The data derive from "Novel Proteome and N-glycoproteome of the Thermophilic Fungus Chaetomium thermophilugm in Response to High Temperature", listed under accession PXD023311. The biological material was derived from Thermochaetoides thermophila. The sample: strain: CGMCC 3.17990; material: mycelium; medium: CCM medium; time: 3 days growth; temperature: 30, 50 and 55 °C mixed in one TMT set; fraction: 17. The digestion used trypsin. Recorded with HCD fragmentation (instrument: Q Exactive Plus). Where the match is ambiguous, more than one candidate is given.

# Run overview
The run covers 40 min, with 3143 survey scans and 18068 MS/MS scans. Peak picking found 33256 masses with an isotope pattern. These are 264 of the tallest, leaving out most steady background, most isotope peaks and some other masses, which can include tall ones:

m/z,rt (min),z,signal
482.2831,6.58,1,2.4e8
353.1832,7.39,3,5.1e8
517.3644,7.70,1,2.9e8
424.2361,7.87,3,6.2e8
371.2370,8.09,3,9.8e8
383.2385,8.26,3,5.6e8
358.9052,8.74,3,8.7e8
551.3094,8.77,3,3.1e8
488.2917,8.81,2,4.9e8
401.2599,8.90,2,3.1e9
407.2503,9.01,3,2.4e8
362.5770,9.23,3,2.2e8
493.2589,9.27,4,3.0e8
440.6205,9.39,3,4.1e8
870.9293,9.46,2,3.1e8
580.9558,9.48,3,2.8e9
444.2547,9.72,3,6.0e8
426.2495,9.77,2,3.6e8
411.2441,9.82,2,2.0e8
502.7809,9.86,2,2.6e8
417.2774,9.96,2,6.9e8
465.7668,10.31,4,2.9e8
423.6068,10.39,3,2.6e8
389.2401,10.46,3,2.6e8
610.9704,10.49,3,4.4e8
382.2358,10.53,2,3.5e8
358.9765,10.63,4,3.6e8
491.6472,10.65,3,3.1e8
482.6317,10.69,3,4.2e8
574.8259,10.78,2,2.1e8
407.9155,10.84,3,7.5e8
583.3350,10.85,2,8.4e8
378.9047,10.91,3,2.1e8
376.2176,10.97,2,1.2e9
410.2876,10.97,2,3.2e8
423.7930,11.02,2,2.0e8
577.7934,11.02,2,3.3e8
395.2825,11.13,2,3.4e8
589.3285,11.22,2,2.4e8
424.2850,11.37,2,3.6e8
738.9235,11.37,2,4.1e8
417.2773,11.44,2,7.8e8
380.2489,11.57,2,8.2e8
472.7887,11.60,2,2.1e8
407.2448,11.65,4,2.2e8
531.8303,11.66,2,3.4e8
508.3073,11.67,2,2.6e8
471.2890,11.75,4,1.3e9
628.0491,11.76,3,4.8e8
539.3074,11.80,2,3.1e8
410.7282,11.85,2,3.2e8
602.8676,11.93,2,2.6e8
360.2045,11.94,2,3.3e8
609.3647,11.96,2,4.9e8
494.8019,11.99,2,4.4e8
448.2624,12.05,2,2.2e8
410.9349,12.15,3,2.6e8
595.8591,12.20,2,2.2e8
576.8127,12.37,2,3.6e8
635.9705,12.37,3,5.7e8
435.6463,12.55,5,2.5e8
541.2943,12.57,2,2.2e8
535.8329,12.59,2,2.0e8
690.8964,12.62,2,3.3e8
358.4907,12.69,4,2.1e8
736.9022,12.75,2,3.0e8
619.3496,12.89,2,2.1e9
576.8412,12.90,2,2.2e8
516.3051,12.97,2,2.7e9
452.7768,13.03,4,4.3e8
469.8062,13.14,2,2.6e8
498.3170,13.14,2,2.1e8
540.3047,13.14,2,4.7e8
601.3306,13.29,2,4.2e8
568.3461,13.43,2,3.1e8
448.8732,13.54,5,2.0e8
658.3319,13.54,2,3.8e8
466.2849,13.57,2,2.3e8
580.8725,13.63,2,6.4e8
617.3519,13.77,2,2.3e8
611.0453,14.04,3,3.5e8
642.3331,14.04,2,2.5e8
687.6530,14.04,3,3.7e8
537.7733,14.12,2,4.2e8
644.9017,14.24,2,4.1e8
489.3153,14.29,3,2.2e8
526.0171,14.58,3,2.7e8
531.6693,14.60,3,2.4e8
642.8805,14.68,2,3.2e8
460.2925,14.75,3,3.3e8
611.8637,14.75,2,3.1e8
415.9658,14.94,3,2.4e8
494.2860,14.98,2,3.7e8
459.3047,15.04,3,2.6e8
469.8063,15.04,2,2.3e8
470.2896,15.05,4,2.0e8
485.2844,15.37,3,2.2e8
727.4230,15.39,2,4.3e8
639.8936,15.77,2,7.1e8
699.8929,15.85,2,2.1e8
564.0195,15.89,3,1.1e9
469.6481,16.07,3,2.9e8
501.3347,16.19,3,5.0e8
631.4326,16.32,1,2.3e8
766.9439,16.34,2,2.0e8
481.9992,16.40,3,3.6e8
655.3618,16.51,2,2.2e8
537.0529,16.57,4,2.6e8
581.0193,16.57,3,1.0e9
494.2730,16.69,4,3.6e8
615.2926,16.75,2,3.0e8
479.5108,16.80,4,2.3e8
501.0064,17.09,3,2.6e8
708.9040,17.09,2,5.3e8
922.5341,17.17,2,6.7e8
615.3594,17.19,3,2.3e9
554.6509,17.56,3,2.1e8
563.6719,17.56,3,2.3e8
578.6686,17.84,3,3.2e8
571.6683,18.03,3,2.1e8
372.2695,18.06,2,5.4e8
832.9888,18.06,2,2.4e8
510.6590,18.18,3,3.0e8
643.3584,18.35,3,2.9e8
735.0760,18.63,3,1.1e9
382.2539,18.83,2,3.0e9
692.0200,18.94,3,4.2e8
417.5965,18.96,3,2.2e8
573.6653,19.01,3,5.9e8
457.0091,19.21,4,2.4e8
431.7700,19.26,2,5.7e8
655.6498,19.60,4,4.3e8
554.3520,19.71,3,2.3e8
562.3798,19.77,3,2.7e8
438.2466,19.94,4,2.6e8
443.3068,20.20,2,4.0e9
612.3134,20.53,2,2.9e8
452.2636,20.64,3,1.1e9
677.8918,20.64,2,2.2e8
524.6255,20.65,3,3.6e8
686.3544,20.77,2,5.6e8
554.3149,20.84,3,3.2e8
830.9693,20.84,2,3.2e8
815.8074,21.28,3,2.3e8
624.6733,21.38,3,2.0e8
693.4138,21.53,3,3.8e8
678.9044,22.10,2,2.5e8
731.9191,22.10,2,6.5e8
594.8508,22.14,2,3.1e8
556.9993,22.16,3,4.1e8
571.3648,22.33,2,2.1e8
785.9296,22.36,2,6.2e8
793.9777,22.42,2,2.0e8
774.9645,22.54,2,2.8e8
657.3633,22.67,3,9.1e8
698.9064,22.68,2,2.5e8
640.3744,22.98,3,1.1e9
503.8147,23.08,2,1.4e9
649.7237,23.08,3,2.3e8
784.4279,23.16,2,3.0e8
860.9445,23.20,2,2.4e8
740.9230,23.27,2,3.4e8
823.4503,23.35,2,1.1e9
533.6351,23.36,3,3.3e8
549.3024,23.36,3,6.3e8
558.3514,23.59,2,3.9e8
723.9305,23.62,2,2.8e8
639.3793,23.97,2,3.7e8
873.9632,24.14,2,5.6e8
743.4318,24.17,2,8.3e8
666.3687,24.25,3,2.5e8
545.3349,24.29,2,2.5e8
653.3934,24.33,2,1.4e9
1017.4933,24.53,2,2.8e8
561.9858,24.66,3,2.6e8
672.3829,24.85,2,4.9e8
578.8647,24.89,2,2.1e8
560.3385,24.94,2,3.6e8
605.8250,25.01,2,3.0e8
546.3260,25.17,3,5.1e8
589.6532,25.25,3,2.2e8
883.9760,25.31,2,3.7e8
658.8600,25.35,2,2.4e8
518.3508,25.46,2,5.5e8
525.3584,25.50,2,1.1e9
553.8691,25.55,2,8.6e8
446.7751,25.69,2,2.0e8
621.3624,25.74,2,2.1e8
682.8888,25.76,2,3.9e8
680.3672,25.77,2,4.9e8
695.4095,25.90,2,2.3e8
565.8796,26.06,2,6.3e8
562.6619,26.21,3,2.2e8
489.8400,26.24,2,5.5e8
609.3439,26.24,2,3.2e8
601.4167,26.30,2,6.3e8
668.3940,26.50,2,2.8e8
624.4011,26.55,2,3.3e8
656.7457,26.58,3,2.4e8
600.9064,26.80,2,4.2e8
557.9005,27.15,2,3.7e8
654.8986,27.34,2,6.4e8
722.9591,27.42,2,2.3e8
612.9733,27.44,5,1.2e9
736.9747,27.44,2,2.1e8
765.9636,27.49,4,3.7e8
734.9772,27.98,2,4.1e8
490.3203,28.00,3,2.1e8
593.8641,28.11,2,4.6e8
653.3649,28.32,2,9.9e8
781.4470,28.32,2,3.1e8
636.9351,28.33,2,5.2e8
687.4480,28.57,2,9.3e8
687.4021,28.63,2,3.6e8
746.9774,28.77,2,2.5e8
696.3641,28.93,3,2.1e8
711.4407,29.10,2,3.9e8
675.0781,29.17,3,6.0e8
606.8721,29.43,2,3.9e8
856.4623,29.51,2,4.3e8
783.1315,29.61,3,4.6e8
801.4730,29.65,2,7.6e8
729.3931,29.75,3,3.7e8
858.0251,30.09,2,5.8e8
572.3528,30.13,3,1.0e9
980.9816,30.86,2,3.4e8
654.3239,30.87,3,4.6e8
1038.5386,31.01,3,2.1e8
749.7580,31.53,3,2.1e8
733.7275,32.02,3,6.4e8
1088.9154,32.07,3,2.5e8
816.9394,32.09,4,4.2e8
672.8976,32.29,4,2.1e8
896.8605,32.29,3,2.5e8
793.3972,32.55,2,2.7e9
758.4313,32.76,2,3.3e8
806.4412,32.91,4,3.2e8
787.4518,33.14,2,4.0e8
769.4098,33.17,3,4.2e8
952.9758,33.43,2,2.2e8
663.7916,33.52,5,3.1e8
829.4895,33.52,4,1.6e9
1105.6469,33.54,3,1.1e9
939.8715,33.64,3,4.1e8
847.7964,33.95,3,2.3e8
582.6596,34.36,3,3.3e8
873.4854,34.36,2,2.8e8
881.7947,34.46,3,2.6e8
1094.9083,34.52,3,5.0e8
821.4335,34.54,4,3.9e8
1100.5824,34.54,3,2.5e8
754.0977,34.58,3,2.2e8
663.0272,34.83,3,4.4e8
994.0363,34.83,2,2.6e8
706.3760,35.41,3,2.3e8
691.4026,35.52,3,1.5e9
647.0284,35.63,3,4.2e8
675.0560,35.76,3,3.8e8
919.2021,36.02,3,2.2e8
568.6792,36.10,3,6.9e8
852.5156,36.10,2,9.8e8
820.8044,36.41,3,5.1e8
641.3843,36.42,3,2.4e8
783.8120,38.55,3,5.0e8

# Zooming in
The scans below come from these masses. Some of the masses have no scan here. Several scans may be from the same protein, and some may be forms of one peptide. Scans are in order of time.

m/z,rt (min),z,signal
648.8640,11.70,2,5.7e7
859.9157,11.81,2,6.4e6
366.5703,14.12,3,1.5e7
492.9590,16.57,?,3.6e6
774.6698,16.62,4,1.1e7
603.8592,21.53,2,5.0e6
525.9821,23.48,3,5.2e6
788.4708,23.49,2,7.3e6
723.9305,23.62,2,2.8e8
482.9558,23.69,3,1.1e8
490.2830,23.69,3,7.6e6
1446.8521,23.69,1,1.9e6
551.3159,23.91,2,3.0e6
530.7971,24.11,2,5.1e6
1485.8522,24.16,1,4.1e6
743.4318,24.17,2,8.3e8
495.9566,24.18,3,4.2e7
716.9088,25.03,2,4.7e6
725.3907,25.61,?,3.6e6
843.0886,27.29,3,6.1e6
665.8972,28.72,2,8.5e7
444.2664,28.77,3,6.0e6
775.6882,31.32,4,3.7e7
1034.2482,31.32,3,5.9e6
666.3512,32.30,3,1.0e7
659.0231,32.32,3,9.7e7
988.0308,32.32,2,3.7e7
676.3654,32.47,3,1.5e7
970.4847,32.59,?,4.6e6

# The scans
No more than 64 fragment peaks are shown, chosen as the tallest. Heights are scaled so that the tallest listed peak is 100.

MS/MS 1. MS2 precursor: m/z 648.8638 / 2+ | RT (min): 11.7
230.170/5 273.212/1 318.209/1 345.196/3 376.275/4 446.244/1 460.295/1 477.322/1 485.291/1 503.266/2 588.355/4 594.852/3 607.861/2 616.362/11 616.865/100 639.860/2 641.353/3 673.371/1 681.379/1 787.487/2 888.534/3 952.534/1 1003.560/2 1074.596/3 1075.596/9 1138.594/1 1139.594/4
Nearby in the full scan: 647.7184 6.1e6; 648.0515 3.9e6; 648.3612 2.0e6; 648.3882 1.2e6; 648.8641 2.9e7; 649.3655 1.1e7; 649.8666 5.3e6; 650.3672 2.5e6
Matched peaks: 616.87 = p-64^2; 230.17 = intact tag; 376.28 = y1; 345.20 = b1; 888.53 = y7-64; 639.86 = p-18^2; 787.49 = y6-64; 503.27 = b3; 460.30 = y2-17; 446.24 = b2; 477.32 = y2; 673.37 = b5; 681.38 = y4; 952.53 = y7
Best candidate: [+229.1629]-DTGIGM[+15.9949]TK[+229.1629] (prob. 0.99)

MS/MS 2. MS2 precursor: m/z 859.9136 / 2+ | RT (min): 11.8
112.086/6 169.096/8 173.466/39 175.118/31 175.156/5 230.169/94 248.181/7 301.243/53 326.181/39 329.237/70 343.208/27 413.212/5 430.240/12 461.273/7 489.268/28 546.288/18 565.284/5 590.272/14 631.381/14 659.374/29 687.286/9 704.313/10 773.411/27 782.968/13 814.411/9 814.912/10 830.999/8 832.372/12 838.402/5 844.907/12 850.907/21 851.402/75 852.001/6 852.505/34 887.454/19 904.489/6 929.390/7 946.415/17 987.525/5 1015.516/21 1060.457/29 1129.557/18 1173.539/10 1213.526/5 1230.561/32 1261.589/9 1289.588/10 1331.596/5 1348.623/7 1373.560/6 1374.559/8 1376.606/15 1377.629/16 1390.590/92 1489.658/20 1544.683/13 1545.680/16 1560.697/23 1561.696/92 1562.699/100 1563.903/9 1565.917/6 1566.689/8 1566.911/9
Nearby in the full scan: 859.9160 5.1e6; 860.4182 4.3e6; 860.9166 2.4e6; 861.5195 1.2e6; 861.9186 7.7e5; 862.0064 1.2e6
Matched peaks: 230.17 = intact tag; 1390.59 = y12; 851.40 = p-17^2; 329.24 = b1; 301.24 = a1; 326.18 = y3-17; 1230.56 = y11; 175.12 = y1; 659.37 = b4; 1060.46 = y9; 489.27 = b2; 773.41 = b5; 343.21 = y3; 1015.52 = b7; 850.91 = p-18^2; 887.45 = b6; 546.29 = b3; 1129.56 = b8; 946.42 = y8; 631.38 = a4; 590.27 = y5; 430.24 = y4; 832.37 = y7; 704.31 = y6; 1289.59 = b9; 1173.54 = y10; 1261.59 = a9; 687.29 = y6-17; 1374.56 = y12-17 iso1; 169.10 = internal-PA; 461.27 = a2; 929.39 = y8-17; 112.09 = imm(R-17); 1373.56 = y12-17; 1213.53 = y11-17; 987.53 = a7; 413.21 = y4-17
Best candidate: [+229.1629]-VC[+57.0215]GLNNQNC[+57.0215]SPAR (prob. 0.99)

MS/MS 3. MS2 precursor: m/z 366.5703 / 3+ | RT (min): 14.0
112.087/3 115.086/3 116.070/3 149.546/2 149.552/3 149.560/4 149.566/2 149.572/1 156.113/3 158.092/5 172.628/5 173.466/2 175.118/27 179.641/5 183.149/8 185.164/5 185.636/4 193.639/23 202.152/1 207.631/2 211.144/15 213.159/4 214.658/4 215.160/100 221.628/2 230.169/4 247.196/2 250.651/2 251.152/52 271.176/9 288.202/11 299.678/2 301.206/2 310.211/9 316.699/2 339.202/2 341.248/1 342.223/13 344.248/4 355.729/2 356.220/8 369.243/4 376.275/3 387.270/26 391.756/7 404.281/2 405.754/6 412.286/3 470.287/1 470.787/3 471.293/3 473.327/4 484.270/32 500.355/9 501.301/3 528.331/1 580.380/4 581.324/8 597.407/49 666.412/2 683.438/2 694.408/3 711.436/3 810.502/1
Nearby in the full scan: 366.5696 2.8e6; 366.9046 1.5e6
Matched peaks: 251.15 = b2^2; 597.41 = y5; 484.27 = b2-17; 175.12 = y1; 387.27 = y3; 193.64 = b1^2; 211.14 = internal-PL; 288.20 = y2; 271.18 = y2-17; 500.36 = y4; 310.21 = internal-PLV; 183.15 = internal-PL-28; 581.32 = b3-17; 356.22 = b4^2; 405.75 = b5^2; 158.09 = y1-17; 185.16 = internal-LV-28; 230.17 = intact tag; 213.16 = internal-LV; 580.38 = y5-17; 694.41 = b4-17; 112.09 = imm(R-17); 711.44 = b4; 501.30 = b2; 299.68 = b3^2; 683.44 = a4; 810.50 = b5
Best candidate: [+229.1629]-RDPLVLR (prob. 0.99)

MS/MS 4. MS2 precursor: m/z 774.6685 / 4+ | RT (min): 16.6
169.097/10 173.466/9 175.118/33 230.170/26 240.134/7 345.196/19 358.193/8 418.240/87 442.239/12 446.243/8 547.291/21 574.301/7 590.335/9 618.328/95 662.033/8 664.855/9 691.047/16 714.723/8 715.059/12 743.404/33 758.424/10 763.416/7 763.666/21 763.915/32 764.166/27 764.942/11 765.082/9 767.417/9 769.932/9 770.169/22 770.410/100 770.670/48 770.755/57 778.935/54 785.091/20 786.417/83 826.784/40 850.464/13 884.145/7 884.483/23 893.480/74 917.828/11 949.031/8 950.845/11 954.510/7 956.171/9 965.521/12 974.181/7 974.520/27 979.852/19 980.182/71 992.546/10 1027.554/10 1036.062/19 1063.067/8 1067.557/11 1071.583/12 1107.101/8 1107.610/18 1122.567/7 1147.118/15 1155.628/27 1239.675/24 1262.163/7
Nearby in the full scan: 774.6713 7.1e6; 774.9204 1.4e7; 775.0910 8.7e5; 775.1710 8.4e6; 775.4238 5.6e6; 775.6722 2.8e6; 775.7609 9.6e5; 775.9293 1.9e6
Matched peaks: 770.41 = y15^2; 618.33 = b4; 418.24 = y4; 786.42 = b6; 893.48 = b23^3; 770.76 = y21^3; 778.94 = b12^2; 826.78 = y23^3; 743.40 = y7; 175.12 = y1; 974.52 = b26^3; 1155.63 = y21^2; 230.17 = intact tag; 1239.68 = y23^2; 884.48 = b14^2; 770.17 = p-18^4; 547.29 = b3; 785.09 = b20^3; 1036.06 = y18^2; 345.20 = b1; 1107.61 = y20^2 iso1; 691.05 = y18^3; 1147.12 = y21-17^2; 850.46 = y24^3; 715.06 = y19^3 iso1; 1071.58 = y19^2; 950.85 = b25^3; 1067.56 = y11-17; 917.83 = y26^3; 169.10 = internal-AP; 1027.55 = y10; 758.42 = a6; 992.55 = y17^2; 590.34 = a4; 769.93 = b12-18^2; 664.86 = y13^2; 1107.10 = y20^2; 1063.07 = y19-17^2; 714.72 = y19^3; 446.24 = b2; 949.03 = y16^2; 662.03 = y17^3; 954.51 = b8; 884.15 = y25^3; 240.13 = internal-APA
Best candidate: [+229.1629]-DTTAPAPAASSK[+229.1629]PNPFGGARPIDTAAR (prob. 0.99)

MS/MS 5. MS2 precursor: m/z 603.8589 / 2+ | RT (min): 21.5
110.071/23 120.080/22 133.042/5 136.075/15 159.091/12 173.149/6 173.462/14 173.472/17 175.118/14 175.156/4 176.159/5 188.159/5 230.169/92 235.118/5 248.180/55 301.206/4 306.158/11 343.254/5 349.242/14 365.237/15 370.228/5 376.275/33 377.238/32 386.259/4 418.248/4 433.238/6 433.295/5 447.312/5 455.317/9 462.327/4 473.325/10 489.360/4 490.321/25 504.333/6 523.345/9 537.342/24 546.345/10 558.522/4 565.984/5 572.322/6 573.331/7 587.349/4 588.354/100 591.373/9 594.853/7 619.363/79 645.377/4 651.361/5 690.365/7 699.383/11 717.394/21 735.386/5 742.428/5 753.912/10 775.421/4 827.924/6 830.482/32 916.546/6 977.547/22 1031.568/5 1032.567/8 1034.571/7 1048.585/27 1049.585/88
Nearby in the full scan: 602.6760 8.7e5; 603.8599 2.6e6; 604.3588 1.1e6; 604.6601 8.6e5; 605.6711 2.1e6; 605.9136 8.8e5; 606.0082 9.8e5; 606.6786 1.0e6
Matched peaks: 588.35 = b4; 230.17 = intact tag; 619.36 = y3; 376.28 = y1; 490.32 = y2; 717.39 = b5; 699.38 = b5-18; 594.85 = p-18^2
Best candidate: [+229.1629]-TVSAENK[+229.1629] (prob. 0.70)

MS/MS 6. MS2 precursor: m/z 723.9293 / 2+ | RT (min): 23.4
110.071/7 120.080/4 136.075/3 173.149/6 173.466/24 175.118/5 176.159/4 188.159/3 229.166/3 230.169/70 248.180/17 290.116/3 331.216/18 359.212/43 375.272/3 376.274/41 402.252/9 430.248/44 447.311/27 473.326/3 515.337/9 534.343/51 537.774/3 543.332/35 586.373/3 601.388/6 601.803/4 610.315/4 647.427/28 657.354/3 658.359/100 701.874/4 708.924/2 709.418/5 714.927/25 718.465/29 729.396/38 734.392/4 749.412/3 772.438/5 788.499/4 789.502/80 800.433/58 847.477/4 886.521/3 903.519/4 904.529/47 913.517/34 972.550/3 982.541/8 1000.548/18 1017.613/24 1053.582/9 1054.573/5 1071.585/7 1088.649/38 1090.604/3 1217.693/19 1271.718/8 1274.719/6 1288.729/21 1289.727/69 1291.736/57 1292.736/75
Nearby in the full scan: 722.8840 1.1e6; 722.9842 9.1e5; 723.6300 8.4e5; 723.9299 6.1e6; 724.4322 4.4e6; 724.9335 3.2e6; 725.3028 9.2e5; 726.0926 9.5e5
Matched peaks: 658.36 = b4; 789.50 = y6; 230.17 = intact tag; 800.43 = b6; 534.34 = y3; 904.53 = y7; 430.25 = b2; 359.21 = b1; 376.27 = y1; 1088.65 = y9; 729.40 = b5; 543.33 = b3; 913.52 = b7; 718.47 = y5; 647.43 = y4; 447.31 = y2; 714.93 = p-18^2; 1017.61 = y8; 1000.55 = b8; 331.22 = a1; 515.34 = a3; 1053.58 = b9-18; 402.25 = a2; 982.54 = b8-18; 1071.59 = b9; 772.44 = a6; 886.52 = y7-18; 972.55 = a8
Best candidate: [+229.1629]-EAIDAALSAK[+229.1629] (prob. 0.99)

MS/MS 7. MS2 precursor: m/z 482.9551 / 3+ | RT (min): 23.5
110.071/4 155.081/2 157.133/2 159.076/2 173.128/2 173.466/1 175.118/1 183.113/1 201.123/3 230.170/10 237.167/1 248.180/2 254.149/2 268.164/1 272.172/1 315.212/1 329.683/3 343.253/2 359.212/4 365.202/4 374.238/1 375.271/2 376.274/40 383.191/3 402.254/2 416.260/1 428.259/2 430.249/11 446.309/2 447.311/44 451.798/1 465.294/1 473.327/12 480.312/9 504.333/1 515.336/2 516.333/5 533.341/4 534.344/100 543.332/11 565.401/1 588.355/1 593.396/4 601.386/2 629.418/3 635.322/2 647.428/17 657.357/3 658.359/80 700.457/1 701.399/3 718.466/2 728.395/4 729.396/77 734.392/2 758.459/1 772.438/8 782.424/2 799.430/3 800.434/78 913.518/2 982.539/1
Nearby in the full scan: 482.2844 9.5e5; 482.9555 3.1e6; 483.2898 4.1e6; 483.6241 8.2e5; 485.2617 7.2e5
Same neutral mass as scan 6, in a different charge state and at about the same time. Recurring here: that scan's b5, b6, b7, y1, y2, y3, y4 and y5.
Matched peaks: 534.34 = y3; 658.36 = b4; 800.43 = b6; 729.40 = b5; 447.31 = y2; 376.27 = y1; 647.43 = y4; 430.25 = b2; 543.33 = b3; 230.17 = intact tag; 772.44 = a6; 516.33 = y3-18; 359.21 = b1; 701.40 = a5; 629.42 = y4-18; 201.12 = internal-LS; 173.13 = internal-LS-28; 515.34 = a3; 159.08 = internal-SA; 718.47 = y5; 913.52 = b7; 782.42 = b6-18; 402.25 = a2; 183.11 = internal-LS-18; 982.54 = b8-18; 315.21 = y4-18^2; 700.46 = y5-18
Best candidate: [+229.1629]-EAIDAALSAK[+229.1629] (prob. 0.99)

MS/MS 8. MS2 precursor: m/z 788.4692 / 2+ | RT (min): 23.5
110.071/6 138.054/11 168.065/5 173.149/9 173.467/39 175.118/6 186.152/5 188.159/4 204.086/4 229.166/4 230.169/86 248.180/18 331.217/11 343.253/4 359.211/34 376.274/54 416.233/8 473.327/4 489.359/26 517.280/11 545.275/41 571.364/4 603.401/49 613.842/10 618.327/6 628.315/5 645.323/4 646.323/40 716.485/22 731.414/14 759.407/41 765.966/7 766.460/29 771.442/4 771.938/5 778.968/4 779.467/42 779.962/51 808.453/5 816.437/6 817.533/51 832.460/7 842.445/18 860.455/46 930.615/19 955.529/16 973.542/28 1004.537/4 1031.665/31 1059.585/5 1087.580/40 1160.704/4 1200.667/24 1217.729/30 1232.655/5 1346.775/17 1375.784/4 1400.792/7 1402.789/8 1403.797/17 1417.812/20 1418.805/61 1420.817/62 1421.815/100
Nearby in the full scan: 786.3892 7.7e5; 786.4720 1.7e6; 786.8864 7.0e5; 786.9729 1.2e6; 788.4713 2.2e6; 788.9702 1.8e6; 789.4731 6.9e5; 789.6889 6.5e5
Matched peaks: 230.17 = intact tag; 376.27 = y1; 817.53 = y5; 779.96 = p-17^2; 603.40 = y3; 860.46 = b6; 779.47 = p-18^2; 545.28 = b3; 759.41 = b5; 1087.58 = b8; 646.32 = b4; 359.21 = b1; 1031.67 = y7; 1217.73 = y9; 973.54 = b7; 489.36 = y2; 1200.67 = b9; 716.49 = y4; 930.62 = y6; 842.45 = b6-18; 955.53 = b7-18; 731.41 = a5; 331.22 = a1; 517.28 = a3; 416.23 = b2; 832.46 = a6; 618.33 = a4; 1059.59 = a8; 628.32 = b4-18; 1160.70 = y8
Best candidate: [+229.1629]-EGETITINLK[+229.1629] (prob. 0.99)

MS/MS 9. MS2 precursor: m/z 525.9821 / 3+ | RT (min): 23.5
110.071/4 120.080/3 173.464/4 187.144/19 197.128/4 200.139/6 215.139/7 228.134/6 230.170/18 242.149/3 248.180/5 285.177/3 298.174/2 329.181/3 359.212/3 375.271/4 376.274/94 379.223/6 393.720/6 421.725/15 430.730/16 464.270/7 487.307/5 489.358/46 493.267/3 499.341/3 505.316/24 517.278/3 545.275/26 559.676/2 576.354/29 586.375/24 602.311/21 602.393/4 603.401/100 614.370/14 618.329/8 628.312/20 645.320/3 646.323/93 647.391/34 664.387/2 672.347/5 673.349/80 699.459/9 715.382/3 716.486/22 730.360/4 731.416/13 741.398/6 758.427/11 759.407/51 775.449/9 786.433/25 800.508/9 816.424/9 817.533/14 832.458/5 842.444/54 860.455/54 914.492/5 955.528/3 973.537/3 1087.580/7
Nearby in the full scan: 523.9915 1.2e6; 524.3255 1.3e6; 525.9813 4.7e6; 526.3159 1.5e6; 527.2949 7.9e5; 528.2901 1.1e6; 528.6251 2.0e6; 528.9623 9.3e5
Same neutral mass as scan 8, in a different charge state and at about the same time. The peaks in common include that scan's b6, b7, b8, y1, y2, y3, y4 and y5.
Matched peaks: 603.40 = y3; 376.27 = y1; 646.32 = b4; 842.44 = b6-18; 860.46 = b6; 759.41 = b5; 489.36 = y2; 545.28 = b3; 586.38 = y3-17; 716.49 = y4; 628.31 = b4-18; 187.14 = internal-TI-28; 230.17 = intact tag; 817.53 = y5; 731.42 = a5; 699.46 = y4-17; 800.51 = y5-17; 618.33 = a4; 1087.58 = b8; 215.14 = internal-TI; 741.40 = b5-18; 228.13 = internal-IN; 200.14 = internal-IN-28; 832.46 = a6; 197.13 = internal-TI-18; 973.54 = b7; 517.28 = a3; 955.53 = b7-18; 329.18 = internal-TIN; 359.21 = b1
Best candidate: [+229.1629]-EGETITINLK[+229.1629] (prob. 0.99)

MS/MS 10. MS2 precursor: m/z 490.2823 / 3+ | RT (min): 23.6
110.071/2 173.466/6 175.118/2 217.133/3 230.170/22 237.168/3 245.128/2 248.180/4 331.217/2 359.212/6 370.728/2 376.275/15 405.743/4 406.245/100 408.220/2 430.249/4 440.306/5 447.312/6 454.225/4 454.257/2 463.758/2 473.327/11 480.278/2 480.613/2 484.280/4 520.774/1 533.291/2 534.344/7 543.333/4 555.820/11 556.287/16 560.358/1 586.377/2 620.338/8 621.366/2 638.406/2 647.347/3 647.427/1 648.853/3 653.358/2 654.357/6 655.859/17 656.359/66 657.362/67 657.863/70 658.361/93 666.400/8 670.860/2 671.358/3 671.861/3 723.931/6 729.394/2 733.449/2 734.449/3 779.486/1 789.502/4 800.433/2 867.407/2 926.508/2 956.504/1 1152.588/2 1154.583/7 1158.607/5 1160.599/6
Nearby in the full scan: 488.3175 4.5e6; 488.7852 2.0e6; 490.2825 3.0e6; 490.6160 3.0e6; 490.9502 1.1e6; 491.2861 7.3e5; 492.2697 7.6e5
Matched peaks: nothing assigned
Best candidate: unassigned

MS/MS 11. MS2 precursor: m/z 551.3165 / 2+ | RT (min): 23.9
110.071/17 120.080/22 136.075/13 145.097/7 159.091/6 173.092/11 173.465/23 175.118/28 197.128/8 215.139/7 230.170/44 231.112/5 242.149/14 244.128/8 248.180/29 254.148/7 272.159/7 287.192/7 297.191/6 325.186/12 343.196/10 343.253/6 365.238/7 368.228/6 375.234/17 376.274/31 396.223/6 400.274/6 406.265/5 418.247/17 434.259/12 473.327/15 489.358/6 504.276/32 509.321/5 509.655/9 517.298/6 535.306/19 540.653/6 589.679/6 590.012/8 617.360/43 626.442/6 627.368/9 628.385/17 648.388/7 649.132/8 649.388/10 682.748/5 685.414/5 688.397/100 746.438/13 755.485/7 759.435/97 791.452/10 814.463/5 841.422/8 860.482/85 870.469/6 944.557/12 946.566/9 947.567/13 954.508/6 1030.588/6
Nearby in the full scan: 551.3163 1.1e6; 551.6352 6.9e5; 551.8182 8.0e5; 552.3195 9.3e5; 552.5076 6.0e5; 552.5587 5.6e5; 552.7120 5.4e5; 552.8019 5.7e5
Matched peaks: 688.40 = y6; 759.44 = y7; 860.48 = y8; 617.36 = y5; 504.28 = y4; 175.12 = y1; 375.23 = y3; 242.15 = b3; 325.19 = b4-18; 173.09 = internal-TA; 343.20 = b4; 197.13 = internal-LT-18; 244.13 = internal-TAA; 215.14 = internal-LT; 254.15 = internal-GLT-18; 145.10 = internal-TA-28; 272.16 = internal-GLT; 396.22 = b5-18; 1030.59 = y10
Best candidate: AGLTAAIESLR (prob. 0.99)

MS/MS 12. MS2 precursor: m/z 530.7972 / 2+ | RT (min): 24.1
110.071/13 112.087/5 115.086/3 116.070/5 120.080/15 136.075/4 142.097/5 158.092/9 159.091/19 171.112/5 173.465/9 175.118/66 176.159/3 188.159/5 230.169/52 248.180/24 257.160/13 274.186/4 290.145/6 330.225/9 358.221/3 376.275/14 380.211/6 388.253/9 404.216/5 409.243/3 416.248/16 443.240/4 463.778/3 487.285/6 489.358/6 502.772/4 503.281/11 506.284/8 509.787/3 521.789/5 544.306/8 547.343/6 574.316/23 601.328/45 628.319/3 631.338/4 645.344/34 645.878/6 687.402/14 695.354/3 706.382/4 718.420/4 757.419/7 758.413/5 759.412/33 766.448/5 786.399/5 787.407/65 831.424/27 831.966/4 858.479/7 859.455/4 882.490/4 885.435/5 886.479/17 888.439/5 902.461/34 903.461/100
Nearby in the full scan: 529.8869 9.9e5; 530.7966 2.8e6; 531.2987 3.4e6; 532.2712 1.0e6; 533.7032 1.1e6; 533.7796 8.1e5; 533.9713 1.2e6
Matched peaks: 175.12 = y1; 787.41 = b5; 230.17 = intact tag; 601.33 = b4; 645.34 = y6; 759.41 = a5; 159.09 = imm(W); 886.48 = b6; 416.25 = b1; 257.16 = y2-17; 158.09 = y1-17; 388.25 = a1; 544.31 = b3; 858.48 = a6; 487.29 = b2; 112.09 = imm(R-17); 521.79 = p-18^2; 274.19 = y2; 443.24 = y3-17; 628.32 = y6-17
Best candidate: [+229.1629]-WAGGWVR (prob. 0.99)

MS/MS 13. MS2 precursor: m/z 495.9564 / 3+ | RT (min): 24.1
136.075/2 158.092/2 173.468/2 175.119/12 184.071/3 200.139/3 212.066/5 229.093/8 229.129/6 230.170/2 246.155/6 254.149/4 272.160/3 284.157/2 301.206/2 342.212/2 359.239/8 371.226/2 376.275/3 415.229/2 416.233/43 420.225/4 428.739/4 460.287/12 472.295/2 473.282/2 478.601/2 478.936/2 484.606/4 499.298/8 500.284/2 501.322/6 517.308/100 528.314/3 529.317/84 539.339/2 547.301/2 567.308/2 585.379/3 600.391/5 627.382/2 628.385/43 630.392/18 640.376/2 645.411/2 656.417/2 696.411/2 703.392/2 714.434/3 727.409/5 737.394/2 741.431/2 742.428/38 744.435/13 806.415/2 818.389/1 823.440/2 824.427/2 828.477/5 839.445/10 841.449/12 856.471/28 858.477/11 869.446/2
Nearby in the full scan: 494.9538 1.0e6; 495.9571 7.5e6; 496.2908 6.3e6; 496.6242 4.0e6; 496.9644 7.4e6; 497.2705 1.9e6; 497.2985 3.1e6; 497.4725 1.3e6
Matched peaks: 517.31 = y5; 529.32 = b3; 416.23 = b2; 628.39 = b4; 742.43 = b5; 856.47 = b6; 630.39 = y6; 744.44 = y7; 175.12 = y1; 841.45 = y8-17; 460.29 = y4; 858.48 = y8; 839.45 = b6-17; 359.24 = y3; 499.30 = y5-18; 229.09 = internal-NN; 246.16 = y2; 501.32 = a3; 229.13 = y2-17; 600.39 = a4; 828.48 = a6; 727.41 = y7-17; 254.15 = internal-LGT-18; 714.43 = a5; 272.16 = internal-LGT; 158.09 = y1-17; 301.21 = b1; 342.21 = y3-17; 230.17 = intact tag; 500.28 = y5-17
Best candidate: [+229.1629]-ADLVNNLGTIAR (prob. 0.99)

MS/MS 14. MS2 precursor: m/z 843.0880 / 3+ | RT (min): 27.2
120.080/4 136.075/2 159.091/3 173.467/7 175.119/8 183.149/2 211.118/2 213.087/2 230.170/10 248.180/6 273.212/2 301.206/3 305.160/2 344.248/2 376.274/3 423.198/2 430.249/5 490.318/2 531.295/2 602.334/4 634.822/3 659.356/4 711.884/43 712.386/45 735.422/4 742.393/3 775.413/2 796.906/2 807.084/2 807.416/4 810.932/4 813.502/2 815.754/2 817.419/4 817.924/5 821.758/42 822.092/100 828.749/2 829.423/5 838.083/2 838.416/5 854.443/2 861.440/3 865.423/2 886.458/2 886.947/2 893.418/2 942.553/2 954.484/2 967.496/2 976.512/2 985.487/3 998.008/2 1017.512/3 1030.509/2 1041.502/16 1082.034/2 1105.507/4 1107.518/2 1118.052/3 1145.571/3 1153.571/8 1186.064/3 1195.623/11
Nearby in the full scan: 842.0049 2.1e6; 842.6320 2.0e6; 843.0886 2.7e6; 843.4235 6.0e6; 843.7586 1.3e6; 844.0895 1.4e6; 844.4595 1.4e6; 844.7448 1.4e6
Matched peaks: 822.09 = p-64^3 iso1; 712.39 = y11^2 iso1; 711.88 = y11^2; 821.76 = p-64^3; 1041.50 = b9-64; 1195.62 = y9; 230.17 = intact tag; 175.12 = y1; 817.92 = y13^2; 829.42 = b7-64; 430.25 = b2; 1105.51 = b9; 120.08 = imm(F); 659.36 = b5; 602.33 = b4; 742.39 = b6-64; 301.21 = b1; 861.44 = y14^2; 159.09 = imm(W); 985.49 = y7; 531.30 = b3; 305.16 = y2-17; 273.21 = a1; 893.42 = b7; 865.42 = a7
Best candidate: [+229.1629]-AETAGM[+15.9949]SPDARPITQWTFFR (prob. 0.99)

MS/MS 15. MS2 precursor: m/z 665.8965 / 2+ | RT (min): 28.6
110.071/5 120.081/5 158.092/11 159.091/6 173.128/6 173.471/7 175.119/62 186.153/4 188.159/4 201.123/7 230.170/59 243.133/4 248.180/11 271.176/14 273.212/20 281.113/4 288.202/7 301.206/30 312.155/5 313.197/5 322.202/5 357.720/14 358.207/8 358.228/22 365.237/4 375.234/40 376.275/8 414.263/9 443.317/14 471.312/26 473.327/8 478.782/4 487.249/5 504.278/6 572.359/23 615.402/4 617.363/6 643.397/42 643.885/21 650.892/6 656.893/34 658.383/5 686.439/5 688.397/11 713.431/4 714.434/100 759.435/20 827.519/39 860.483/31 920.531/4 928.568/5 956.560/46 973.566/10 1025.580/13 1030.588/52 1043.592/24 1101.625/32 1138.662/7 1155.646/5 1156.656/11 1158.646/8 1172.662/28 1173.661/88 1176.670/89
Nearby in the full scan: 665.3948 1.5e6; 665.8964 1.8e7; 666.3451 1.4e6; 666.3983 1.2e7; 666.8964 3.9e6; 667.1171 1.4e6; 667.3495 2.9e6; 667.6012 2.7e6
Against scan 11, the neutral mass is about 229.16 Da heavier. The peaks in common include scan 11's y1, y3, y4, y5, y6, y7, y8 and y10. Shifted by that mass: that scan's b3 to 471.31, b4 to 572.36.
Matched peaks: 714.43 = b6; 175.12 = y1; 230.17 = intact tag; 1030.59 = y10; 956.56 = b8; 643.40 = b5; 375.23 = y3; 827.52 = b7; 656.89 = p-18^2; 860.48 = y8; 301.21 = b1; 471.31 = b3; 1043.59 = b9; 572.36 = b4; 358.23 = b2; 759.44 = y7; 273.21 = a1; 271.18 = y2-17; 443.32 = a3; 1025.58 = b9-18; 688.40 = y6; 158.09 = y1-17; 973.57 = y9; 358.21 = y3-17; 201.12 = internal-SL; 1138.66 = b10-18; 288.20 = y2; 173.13 = internal-SL-28; 504.28 = y4; 617.36 = y5; 487.25 = y4-17; 686.44 = a6; 928.57 = a8; 243.13 = internal-IE; 615.40 = a5
Best candidate: [+229.1629]-AGLTAAIESLR (prob. 0.99)

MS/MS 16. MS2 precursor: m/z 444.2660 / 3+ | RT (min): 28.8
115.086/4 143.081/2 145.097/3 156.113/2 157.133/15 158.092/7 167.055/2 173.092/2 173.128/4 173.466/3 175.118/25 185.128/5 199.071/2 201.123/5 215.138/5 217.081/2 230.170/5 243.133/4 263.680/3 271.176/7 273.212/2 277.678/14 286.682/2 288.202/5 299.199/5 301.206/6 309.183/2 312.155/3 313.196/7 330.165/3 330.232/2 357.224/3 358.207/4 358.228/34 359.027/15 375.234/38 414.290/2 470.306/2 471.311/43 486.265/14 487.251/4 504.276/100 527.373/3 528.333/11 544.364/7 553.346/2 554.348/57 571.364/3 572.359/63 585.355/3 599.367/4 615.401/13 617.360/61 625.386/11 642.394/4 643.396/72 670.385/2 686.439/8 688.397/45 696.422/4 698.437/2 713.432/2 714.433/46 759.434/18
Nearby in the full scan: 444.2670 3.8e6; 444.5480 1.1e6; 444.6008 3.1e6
The same neutral mass as scan 15, at another charge and at about the same time. Recurring here: scan 15's b6, y1, y2, y3, y4, y5, y6 and y7.
Matched peaks: 504.28 = y4; 643.40 = b5; 572.36 = b4; 617.36 = y5; 554.35 = b4-18; 714.43 = b6; 688.40 = y6; 471.31 = b3; 375.23 = y3; 358.23 = b2; 175.12 = y1; 759.43 = y7; 157.13 = internal-AI-28; 486.27 = y4-18; 615.40 = a5; 625.39 = b5-18; 686.44 = a6; 158.09 = y1-17; 544.36 = a4; 271.18 = y2-17; 301.21 = b1; 230.17 = intact tag; 288.20 = y2; 201.12 = internal-SL; 185.13 = internal-AI; 215.14 = internal-LT; 173.13 = internal-SL-28; 115.09 = internal-AA-28; 358.21 = y3-17; 243.13 = internal-IE; 487.25 = y4-17; 696.42 = b6-18; 312.16 = internal-IES-18; 357.22 = y3-18; 330.17 = internal-IES; 145.10 = internal-TA-28; 199.07 = internal-ES-18; 173.09 = internal-TA; 309.18 = y5^2; 330.23 = a2; 217.08 = internal-ES; 670.39 = y6-18; 273.21 = a1; 143.08 = internal-AA
Best candidate: [+229.1629]-AGLTAAIESLR (prob. 0.99)

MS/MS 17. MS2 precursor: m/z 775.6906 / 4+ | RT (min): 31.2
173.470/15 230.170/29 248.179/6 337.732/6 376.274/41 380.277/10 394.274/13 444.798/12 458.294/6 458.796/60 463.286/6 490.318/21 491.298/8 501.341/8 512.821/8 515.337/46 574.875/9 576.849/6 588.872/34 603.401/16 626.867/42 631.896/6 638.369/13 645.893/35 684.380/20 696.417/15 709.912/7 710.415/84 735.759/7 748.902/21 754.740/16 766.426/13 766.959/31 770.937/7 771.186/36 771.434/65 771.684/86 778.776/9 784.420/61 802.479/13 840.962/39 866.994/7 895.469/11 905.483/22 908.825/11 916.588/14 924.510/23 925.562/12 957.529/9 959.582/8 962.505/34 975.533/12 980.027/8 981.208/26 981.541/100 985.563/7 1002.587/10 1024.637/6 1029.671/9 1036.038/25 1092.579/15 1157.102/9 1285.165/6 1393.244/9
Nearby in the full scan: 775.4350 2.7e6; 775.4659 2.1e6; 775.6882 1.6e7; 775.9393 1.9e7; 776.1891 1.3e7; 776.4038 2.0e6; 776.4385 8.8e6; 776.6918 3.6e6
Matched peaks: 771.68 = p-17^4 iso1; 710.42 = b8^2; 771.43 = p-17^4; 784.42 = y9^2; 458.80 = b4^2; 515.34 = b5^2; 626.87 = y6^2; 376.27 = y1; 840.96 = y10^2; 771.19 = p-18^4; 645.89 = b7^2; 962.51 = y12^2; 588.87 = b6^2; 766.96 = b9^2; 230.17 = intact tag; 1036.04 = y13^2; 924.51 = b12^2; 905.48 = y11^2; 748.90 = y8^2; 684.38 = y7^2; 1092.58 = y14^2; 916.59 = b4; 394.27 = b3^2; 638.37 = y3; 766.43 = y4; 802.48 = b10^2; 895.47 = y5; 908.83 = b17^3; 778.78 = b14^3; 1029.67 = b5; 1157.10 = y15^2; 491.30 = y2; 866.99 = b11^2; 735.76 = b13^3; 337.73 = b2^2
Best candidate: [+229.1629]-K[+229.1629]SLELFNEIAEDK[+229.1629]EQFDK[+229.1629] (prob. 0.99)

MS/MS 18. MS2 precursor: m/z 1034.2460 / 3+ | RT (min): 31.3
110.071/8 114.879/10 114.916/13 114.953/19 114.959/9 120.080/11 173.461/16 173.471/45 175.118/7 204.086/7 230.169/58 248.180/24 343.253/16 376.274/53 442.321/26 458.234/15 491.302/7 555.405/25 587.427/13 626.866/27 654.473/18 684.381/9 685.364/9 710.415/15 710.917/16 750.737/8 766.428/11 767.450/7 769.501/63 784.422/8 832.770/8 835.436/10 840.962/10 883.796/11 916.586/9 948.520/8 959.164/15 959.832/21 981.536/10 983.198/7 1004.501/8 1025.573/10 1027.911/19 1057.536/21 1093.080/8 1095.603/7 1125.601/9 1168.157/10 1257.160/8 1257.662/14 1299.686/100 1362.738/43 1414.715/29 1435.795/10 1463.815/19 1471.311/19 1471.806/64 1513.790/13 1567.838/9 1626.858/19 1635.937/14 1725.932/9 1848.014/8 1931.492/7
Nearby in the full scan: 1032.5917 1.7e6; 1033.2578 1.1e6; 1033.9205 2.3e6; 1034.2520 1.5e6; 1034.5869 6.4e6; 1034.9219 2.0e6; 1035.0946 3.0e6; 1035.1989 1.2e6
Matched peaks: 230.17 = intact tag; 376.27 = y1; 1362.74 = b17^2; 626.87 = y6^2; 1027.91 = p-18^3; 710.92 = b8^2 iso1; 710.42 = b8^2; 1257.66 = y17^2 iso1; 587.43 = b1; 120.08 = imm(F); 766.43 = y4; 840.96 = y10^2; 916.59 = b4; 684.38 = y7^2; 1567.84 = y9; 784.42 = y9^2; 1257.16 = y17^2; 1848.01 = b12; 491.30 = y2
Best candidate: [+229.1629]-K[+229.1629]SLELFNEIAEDK[+229.1629]EQFDK[+229.1629] selected as M+1 (prob. 0.85); or [+229.1629]-K[+229.1629]SLELFN[+0.9840]EIAEDK[+229.1629]EQFDK[+229.1629] (prob. 0.10)

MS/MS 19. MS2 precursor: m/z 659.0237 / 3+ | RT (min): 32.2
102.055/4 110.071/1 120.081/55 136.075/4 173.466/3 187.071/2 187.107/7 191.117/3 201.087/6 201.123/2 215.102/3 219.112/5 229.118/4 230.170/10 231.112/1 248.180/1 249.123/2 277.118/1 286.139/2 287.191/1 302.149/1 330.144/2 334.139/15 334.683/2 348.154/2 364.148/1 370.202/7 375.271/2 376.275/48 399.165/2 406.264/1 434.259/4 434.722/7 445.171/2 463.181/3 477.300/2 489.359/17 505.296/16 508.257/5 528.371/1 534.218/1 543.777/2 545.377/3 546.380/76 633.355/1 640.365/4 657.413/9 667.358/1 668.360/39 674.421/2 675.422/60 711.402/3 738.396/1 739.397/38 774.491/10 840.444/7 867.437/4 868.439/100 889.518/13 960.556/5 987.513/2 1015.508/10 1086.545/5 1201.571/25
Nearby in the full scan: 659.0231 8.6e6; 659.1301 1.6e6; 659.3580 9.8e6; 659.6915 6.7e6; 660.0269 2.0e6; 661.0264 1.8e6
Matched peaks: 868.44 = b6; 546.38 = y3; 675.42 = y4; 120.08 = imm(F); 376.28 = y1; 668.36 = b4; 739.40 = b5; 1201.57 = b9; 489.36 = y2; 505.30 = b3; 334.14 = internal-FAD; 889.52 = y6; 1015.51 = b7; 774.49 = y5; 230.17 = intact tag; 657.41 = y4-18; 840.44 = a6; 187.11 = internal-DV-28; 201.09 = internal-AE; 1086.55 = b8; 219.11 = internal-FA; 960.56 = y7; 640.37 = a4; 434.26 = b2; 136.08 = imm(Y); 102.06 = imm(E); 229.12 = internal-VE; 711.40 = a5; 215.10 = internal-DV; 191.12 = internal-FA-28; 463.18 = internal-EFAD; 187.07 = internal-AD; 987.51 = a7; 201.12 = internal-VE-28; 286.14 = internal-ADV; 249.12 = internal-EF-28; 330.14 = internal-AEF-18; 348.15 = internal-AEF; 477.30 = a3; 277.12 = internal-EF; 406.26 = a2; 364.15 = internal-YAE; 287.19 = b1; 528.37 = y3-18
Best candidate: [+229.1629]-GFAYAEFADVEGLK[+229.1629] (prob. 0.99)

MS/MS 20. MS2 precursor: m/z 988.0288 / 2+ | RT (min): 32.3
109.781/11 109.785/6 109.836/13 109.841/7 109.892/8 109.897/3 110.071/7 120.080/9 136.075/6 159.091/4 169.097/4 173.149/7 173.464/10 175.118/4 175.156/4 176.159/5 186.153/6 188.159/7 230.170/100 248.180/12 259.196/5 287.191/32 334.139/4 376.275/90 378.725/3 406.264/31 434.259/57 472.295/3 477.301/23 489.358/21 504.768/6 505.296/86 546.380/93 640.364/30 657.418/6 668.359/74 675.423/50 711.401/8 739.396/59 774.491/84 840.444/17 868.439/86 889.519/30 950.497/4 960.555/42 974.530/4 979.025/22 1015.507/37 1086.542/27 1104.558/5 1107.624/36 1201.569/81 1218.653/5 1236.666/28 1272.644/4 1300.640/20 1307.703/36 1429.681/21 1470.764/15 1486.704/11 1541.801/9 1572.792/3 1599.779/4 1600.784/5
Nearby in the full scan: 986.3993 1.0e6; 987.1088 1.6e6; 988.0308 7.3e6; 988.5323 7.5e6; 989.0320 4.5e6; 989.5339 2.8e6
Same neutral mass as scan 19, at another charge and at about the same time. Recurring here: scan 19's b9, y1, y2, y3, y4, y5, y6 and y7.
Matched peaks: 230.17 = intact tag; 546.38 = y3; 376.28 = y1; 868.44 = b6; 505.30 = b3; 774.49 = y5; 1201.57 = b9; 668.36 = b4; 739.40 = b5; 434.26 = b2; 675.42 = y4; 960.56 = y7; 1015.51 = b7; 1107.62 = y8; 1307.70 = y10; 287.19 = b1; 406.26 = a2; 889.52 = y6; 640.36 = a4; 1236.67 = y9; 1086.54 = b8; 477.30 = a3; 979.03 = p-18^2; 1429.68 = b11; 489.36 = y2; 1300.64 = b10; 840.44 = a6; 1470.76 = y11; 1486.70 = b12; 1541.80 = y12; 120.08 = imm(F); 711.40 = a5; 657.42 = y4-18; 136.08 = imm(Y); 259.20 = a1; 1218.65 = y9-18; 1600.78 = b13 iso1; 1599.78 = b13; 1272.64 = a10; 334.14 = internal-FAD
Best candidate: [+229.1629]-GFAYAEFADVEGLK[+229.1629] (prob. 0.99)

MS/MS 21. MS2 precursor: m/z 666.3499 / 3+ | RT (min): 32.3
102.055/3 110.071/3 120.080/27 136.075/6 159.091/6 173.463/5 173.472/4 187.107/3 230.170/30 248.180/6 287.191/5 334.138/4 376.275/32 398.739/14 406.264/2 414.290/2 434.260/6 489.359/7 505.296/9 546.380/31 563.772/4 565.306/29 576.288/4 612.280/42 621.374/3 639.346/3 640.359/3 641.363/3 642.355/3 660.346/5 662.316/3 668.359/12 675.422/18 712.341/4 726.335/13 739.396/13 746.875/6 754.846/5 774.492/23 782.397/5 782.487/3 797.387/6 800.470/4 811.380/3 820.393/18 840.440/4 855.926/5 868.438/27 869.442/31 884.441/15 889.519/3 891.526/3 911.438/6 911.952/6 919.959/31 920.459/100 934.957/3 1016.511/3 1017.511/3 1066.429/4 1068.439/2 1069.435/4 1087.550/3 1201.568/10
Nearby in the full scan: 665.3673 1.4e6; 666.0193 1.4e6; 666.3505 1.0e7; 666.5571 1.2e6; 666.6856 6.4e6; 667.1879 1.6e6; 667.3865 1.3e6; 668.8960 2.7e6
Compared with scan 19, this peptide measures about 21.98 Da heavier. Recurring here: that scan's b4, b5, b6, y1, y2, y3, y4 and y5.
Matched peaks: 376.28 = y1; 546.38 = y3; 230.17 = intact tag; 565.31 = y8^2; 868.44 = b6; 120.08 = imm(F); 774.49 = y5; 675.42 = y4; 739.40 = b5; 668.36 = b4; 505.30 = b3; 489.36 = y2; 434.26 = b2; 136.08 = imm(Y); 746.88 = y11^2; 287.19 = b1; 660.35 = p-18^3; 782.40 = y12^2; 855.93 = y13^2; 840.44 = a6; 102.06 = imm(E); 406.26 = a2
Best candidate: [+229.1629]-GFAYAEFADVEGLK[+229.1629] + a sodium ion in place of a proton (+21.982 Da) (site open) (prob. 0.90)

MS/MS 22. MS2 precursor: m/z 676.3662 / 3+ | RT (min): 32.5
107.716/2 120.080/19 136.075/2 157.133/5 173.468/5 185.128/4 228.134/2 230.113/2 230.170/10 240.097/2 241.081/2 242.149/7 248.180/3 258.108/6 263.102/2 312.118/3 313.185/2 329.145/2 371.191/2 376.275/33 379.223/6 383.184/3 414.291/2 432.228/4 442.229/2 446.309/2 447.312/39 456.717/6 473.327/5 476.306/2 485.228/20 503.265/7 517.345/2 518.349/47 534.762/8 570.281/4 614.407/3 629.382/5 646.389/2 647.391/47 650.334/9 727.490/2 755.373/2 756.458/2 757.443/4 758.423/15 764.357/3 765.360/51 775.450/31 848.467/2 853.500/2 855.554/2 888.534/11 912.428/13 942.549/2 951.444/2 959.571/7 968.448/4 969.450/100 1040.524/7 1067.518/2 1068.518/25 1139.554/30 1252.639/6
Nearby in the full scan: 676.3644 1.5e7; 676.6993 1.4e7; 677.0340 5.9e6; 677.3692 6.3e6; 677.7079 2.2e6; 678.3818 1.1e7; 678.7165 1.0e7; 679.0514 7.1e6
Matched peaks: 969.45 = b7; 765.36 = b5; 518.35 = y3; 647.39 = y4; 447.31 = y2; 376.28 = y1; 775.45 = y5; 1139.55 = b9; 1068.52 = b8; 120.08 = imm(F); 758.42 = y5-17; 912.43 = b6; 888.53 = y6; 230.17 = intact tag; 650.33 = b4; 242.15 = internal-LQ; 1040.52 = a8; 959.57 = y7; 503.27 = b3; 379.22 = y5-18^2; 1252.64 = b10; 258.11 = internal-QE; 157.13 = internal-AL-28; 629.38 = y4-18; 432.23 = b2; 757.44 = y5-18; 185.13 = internal-AL; 951.44 = b7-18; 329.15 = internal-QEA; 240.10 = internal-QE-18; 371.19 = internal-LQE; 313.19 = internal-ALQ; 228.13 = internal-GVA; 442.23 = internal-ALQE; 942.55 = y7-17; 263.10 = internal-FD; 230.11 = internal-QE-28
Best candidate: [+229.1629]-SDAFDFGVALQEAAK[+229.1629] (prob. 0.99)

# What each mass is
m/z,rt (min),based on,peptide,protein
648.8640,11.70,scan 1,[+229.1629]-DTGIGM[+15.9949]TK[+229.1629],Heat shock protein hsp90-like protein (G0SH15)
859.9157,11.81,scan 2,[+229.1629]-VC[+57.0215]GLNNQNC[+57.0215]SPAR,Uncharacterized protein (G0S1W9)
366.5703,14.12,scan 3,[+229.1629]-RDPLVLR,tRNA nucleotidyltransferase-like protein (G0S630)
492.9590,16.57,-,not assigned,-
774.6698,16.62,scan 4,[+229.1629]-DTTAPAPAASSK[+229.1629]PNPFGGARPIDTAAR,Translation initiation factor 4B-like protein (G0S6U9)
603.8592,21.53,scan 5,[+229.1629]-TVSAENK[+229.1629] (uncertain),"Translation initiation factor 4B-like protein (G0S6U9), if the peptide is right"
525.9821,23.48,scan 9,[+229.1629]-EGETITINLK[+229.1629],NECAP PHear domain-containing protein (G0S443)
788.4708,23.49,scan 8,[+229.1629]-EGETITINLK[+229.1629],NECAP PHear domain-containing protein (G0S443)
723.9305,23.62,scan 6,[+229.1629]-EAIDAALSAK[+229.1629],L-glutamate gamma-semialdehyde dehydrogenase (G0SEX2)
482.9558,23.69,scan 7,[+229.1629]-EAIDAALSAK[+229.1629],L-glutamate gamma-semialdehyde dehydrogenase (G0SEX2)
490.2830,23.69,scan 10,not assigned,-
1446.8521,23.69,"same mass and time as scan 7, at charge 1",[+229.1629]-EAIDAALSAK[+229.1629],L-glutamate gamma-semialdehyde dehydrogenase (G0SEX2)
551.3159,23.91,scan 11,AGLTAAIESLR,L-glutamate gamma-semialdehyde dehydrogenase (G0SEX2)
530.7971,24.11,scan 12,[+229.1629]-WAGGWVR,tRNA nucleotidyltransferase-like protein (G0S630)
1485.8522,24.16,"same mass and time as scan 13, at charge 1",[+229.1629]-ADLVNNLGTIAR,Heat shock protein hsp90-like protein (G0SH15)
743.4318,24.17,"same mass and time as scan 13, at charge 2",[+229.1629]-ADLVNNLGTIAR,Heat shock protein hsp90-like protein (G0SH15)
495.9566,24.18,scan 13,[+229.1629]-ADLVNNLGTIAR,Heat shock protein hsp90-like protein (G0SH15)
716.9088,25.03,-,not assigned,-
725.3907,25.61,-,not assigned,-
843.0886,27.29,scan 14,[+229.1629]-AETAGM[+15.9949]SPDARPITQWTFFR,Uncharacterized protein (G0S1W9)
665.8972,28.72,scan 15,[+229.1629]-AGLTAAIESLR,L-glutamate gamma-semialdehyde dehydrogenase (G0SEX2)
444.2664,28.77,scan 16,[+229.1629]-AGLTAAIESLR,L-glutamate gamma-semialdehyde dehydrogenase (G0SEX2)
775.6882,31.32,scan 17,[+229.1629]-K[+229.1629]SLELFNEIAEDK[+229.1629]EQFDK[+229.1629],Heat shock protein hsp90-like protein (G0SH15)
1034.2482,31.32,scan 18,[+229.1629]-K[+229.1629]SLELFNEIAEDK[+229.1629]EQFDK[+229.1629] selected as M+1,Heat shock protein hsp90-like protein (G0SH15)
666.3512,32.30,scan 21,[+229.1629]-GFAYAEFADVEGLK[+229.1629] with a sodium ion in place of a proton (+21.982 Da) (unlocalised),Translation initiation factor 4B-like protein (G0S6U9)
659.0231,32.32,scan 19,[+229.1629]-GFAYAEFADVEGLK[+229.1629],Translation initiation factor 4B-like protein (G0S6U9)
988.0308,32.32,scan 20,[+229.1629]-GFAYAEFADVEGLK[+229.1629],Translation initiation factor 4B-like protein (G0S6U9)
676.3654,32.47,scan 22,[+229.1629]-SDAFDFGVALQEAAK[+229.1629],NECAP PHear domain-containing protein (G0S443)
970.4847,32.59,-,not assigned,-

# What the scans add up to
- Scans 1, 13, 17 and 18: 3 peptides of Heat shock protein hsp90-like protein (CTHT_0068330, G0SH15, Chaetomium thermophilum). These scans cover residues 80-99 and 400-417 of its 709 residues.
- Scans 2 and 14: 2 peptides of Uncharacterized protein (CTHT_0015110, G0S1W9, Chaetomium thermophilum). These scans cover residues 44-76 of its 239 residues.
- Scans 3 and 12: 2 peptides of tRNA nucleotidyltransferase-like protein (CTHT_0033980, G0S630, Chaetomium thermophilum). These scans cover residues 59-72 of its 552 residues.
- Scans 4, 19, 20 and 21: 2 peptides of Translation initiation factor 4B-like protein (CTHT_0026950, G0S6U9, Chaetomium thermophilum). These scans cover residues 116-129 and 322-348 of its 526 residues. Scan 5 may belong here too.
- Scans 6, 7, 11, 15 and 16: 2 peptides of L-glutamate gamma-semialdehyde dehydrogenase (CTHT_0060010, G0SEX2, Chaetomium thermophilum). These scans cover residues 29-39 and 87-96 of its 1051 residues.
- Scans 8, 9 and 22: 2 peptides of NECAP PHear domain-containing protein (CTHT_0030630, G0S443, Chaetomium thermophilum). These scans cover residues 151-165 and 198-207 of its 280 residues.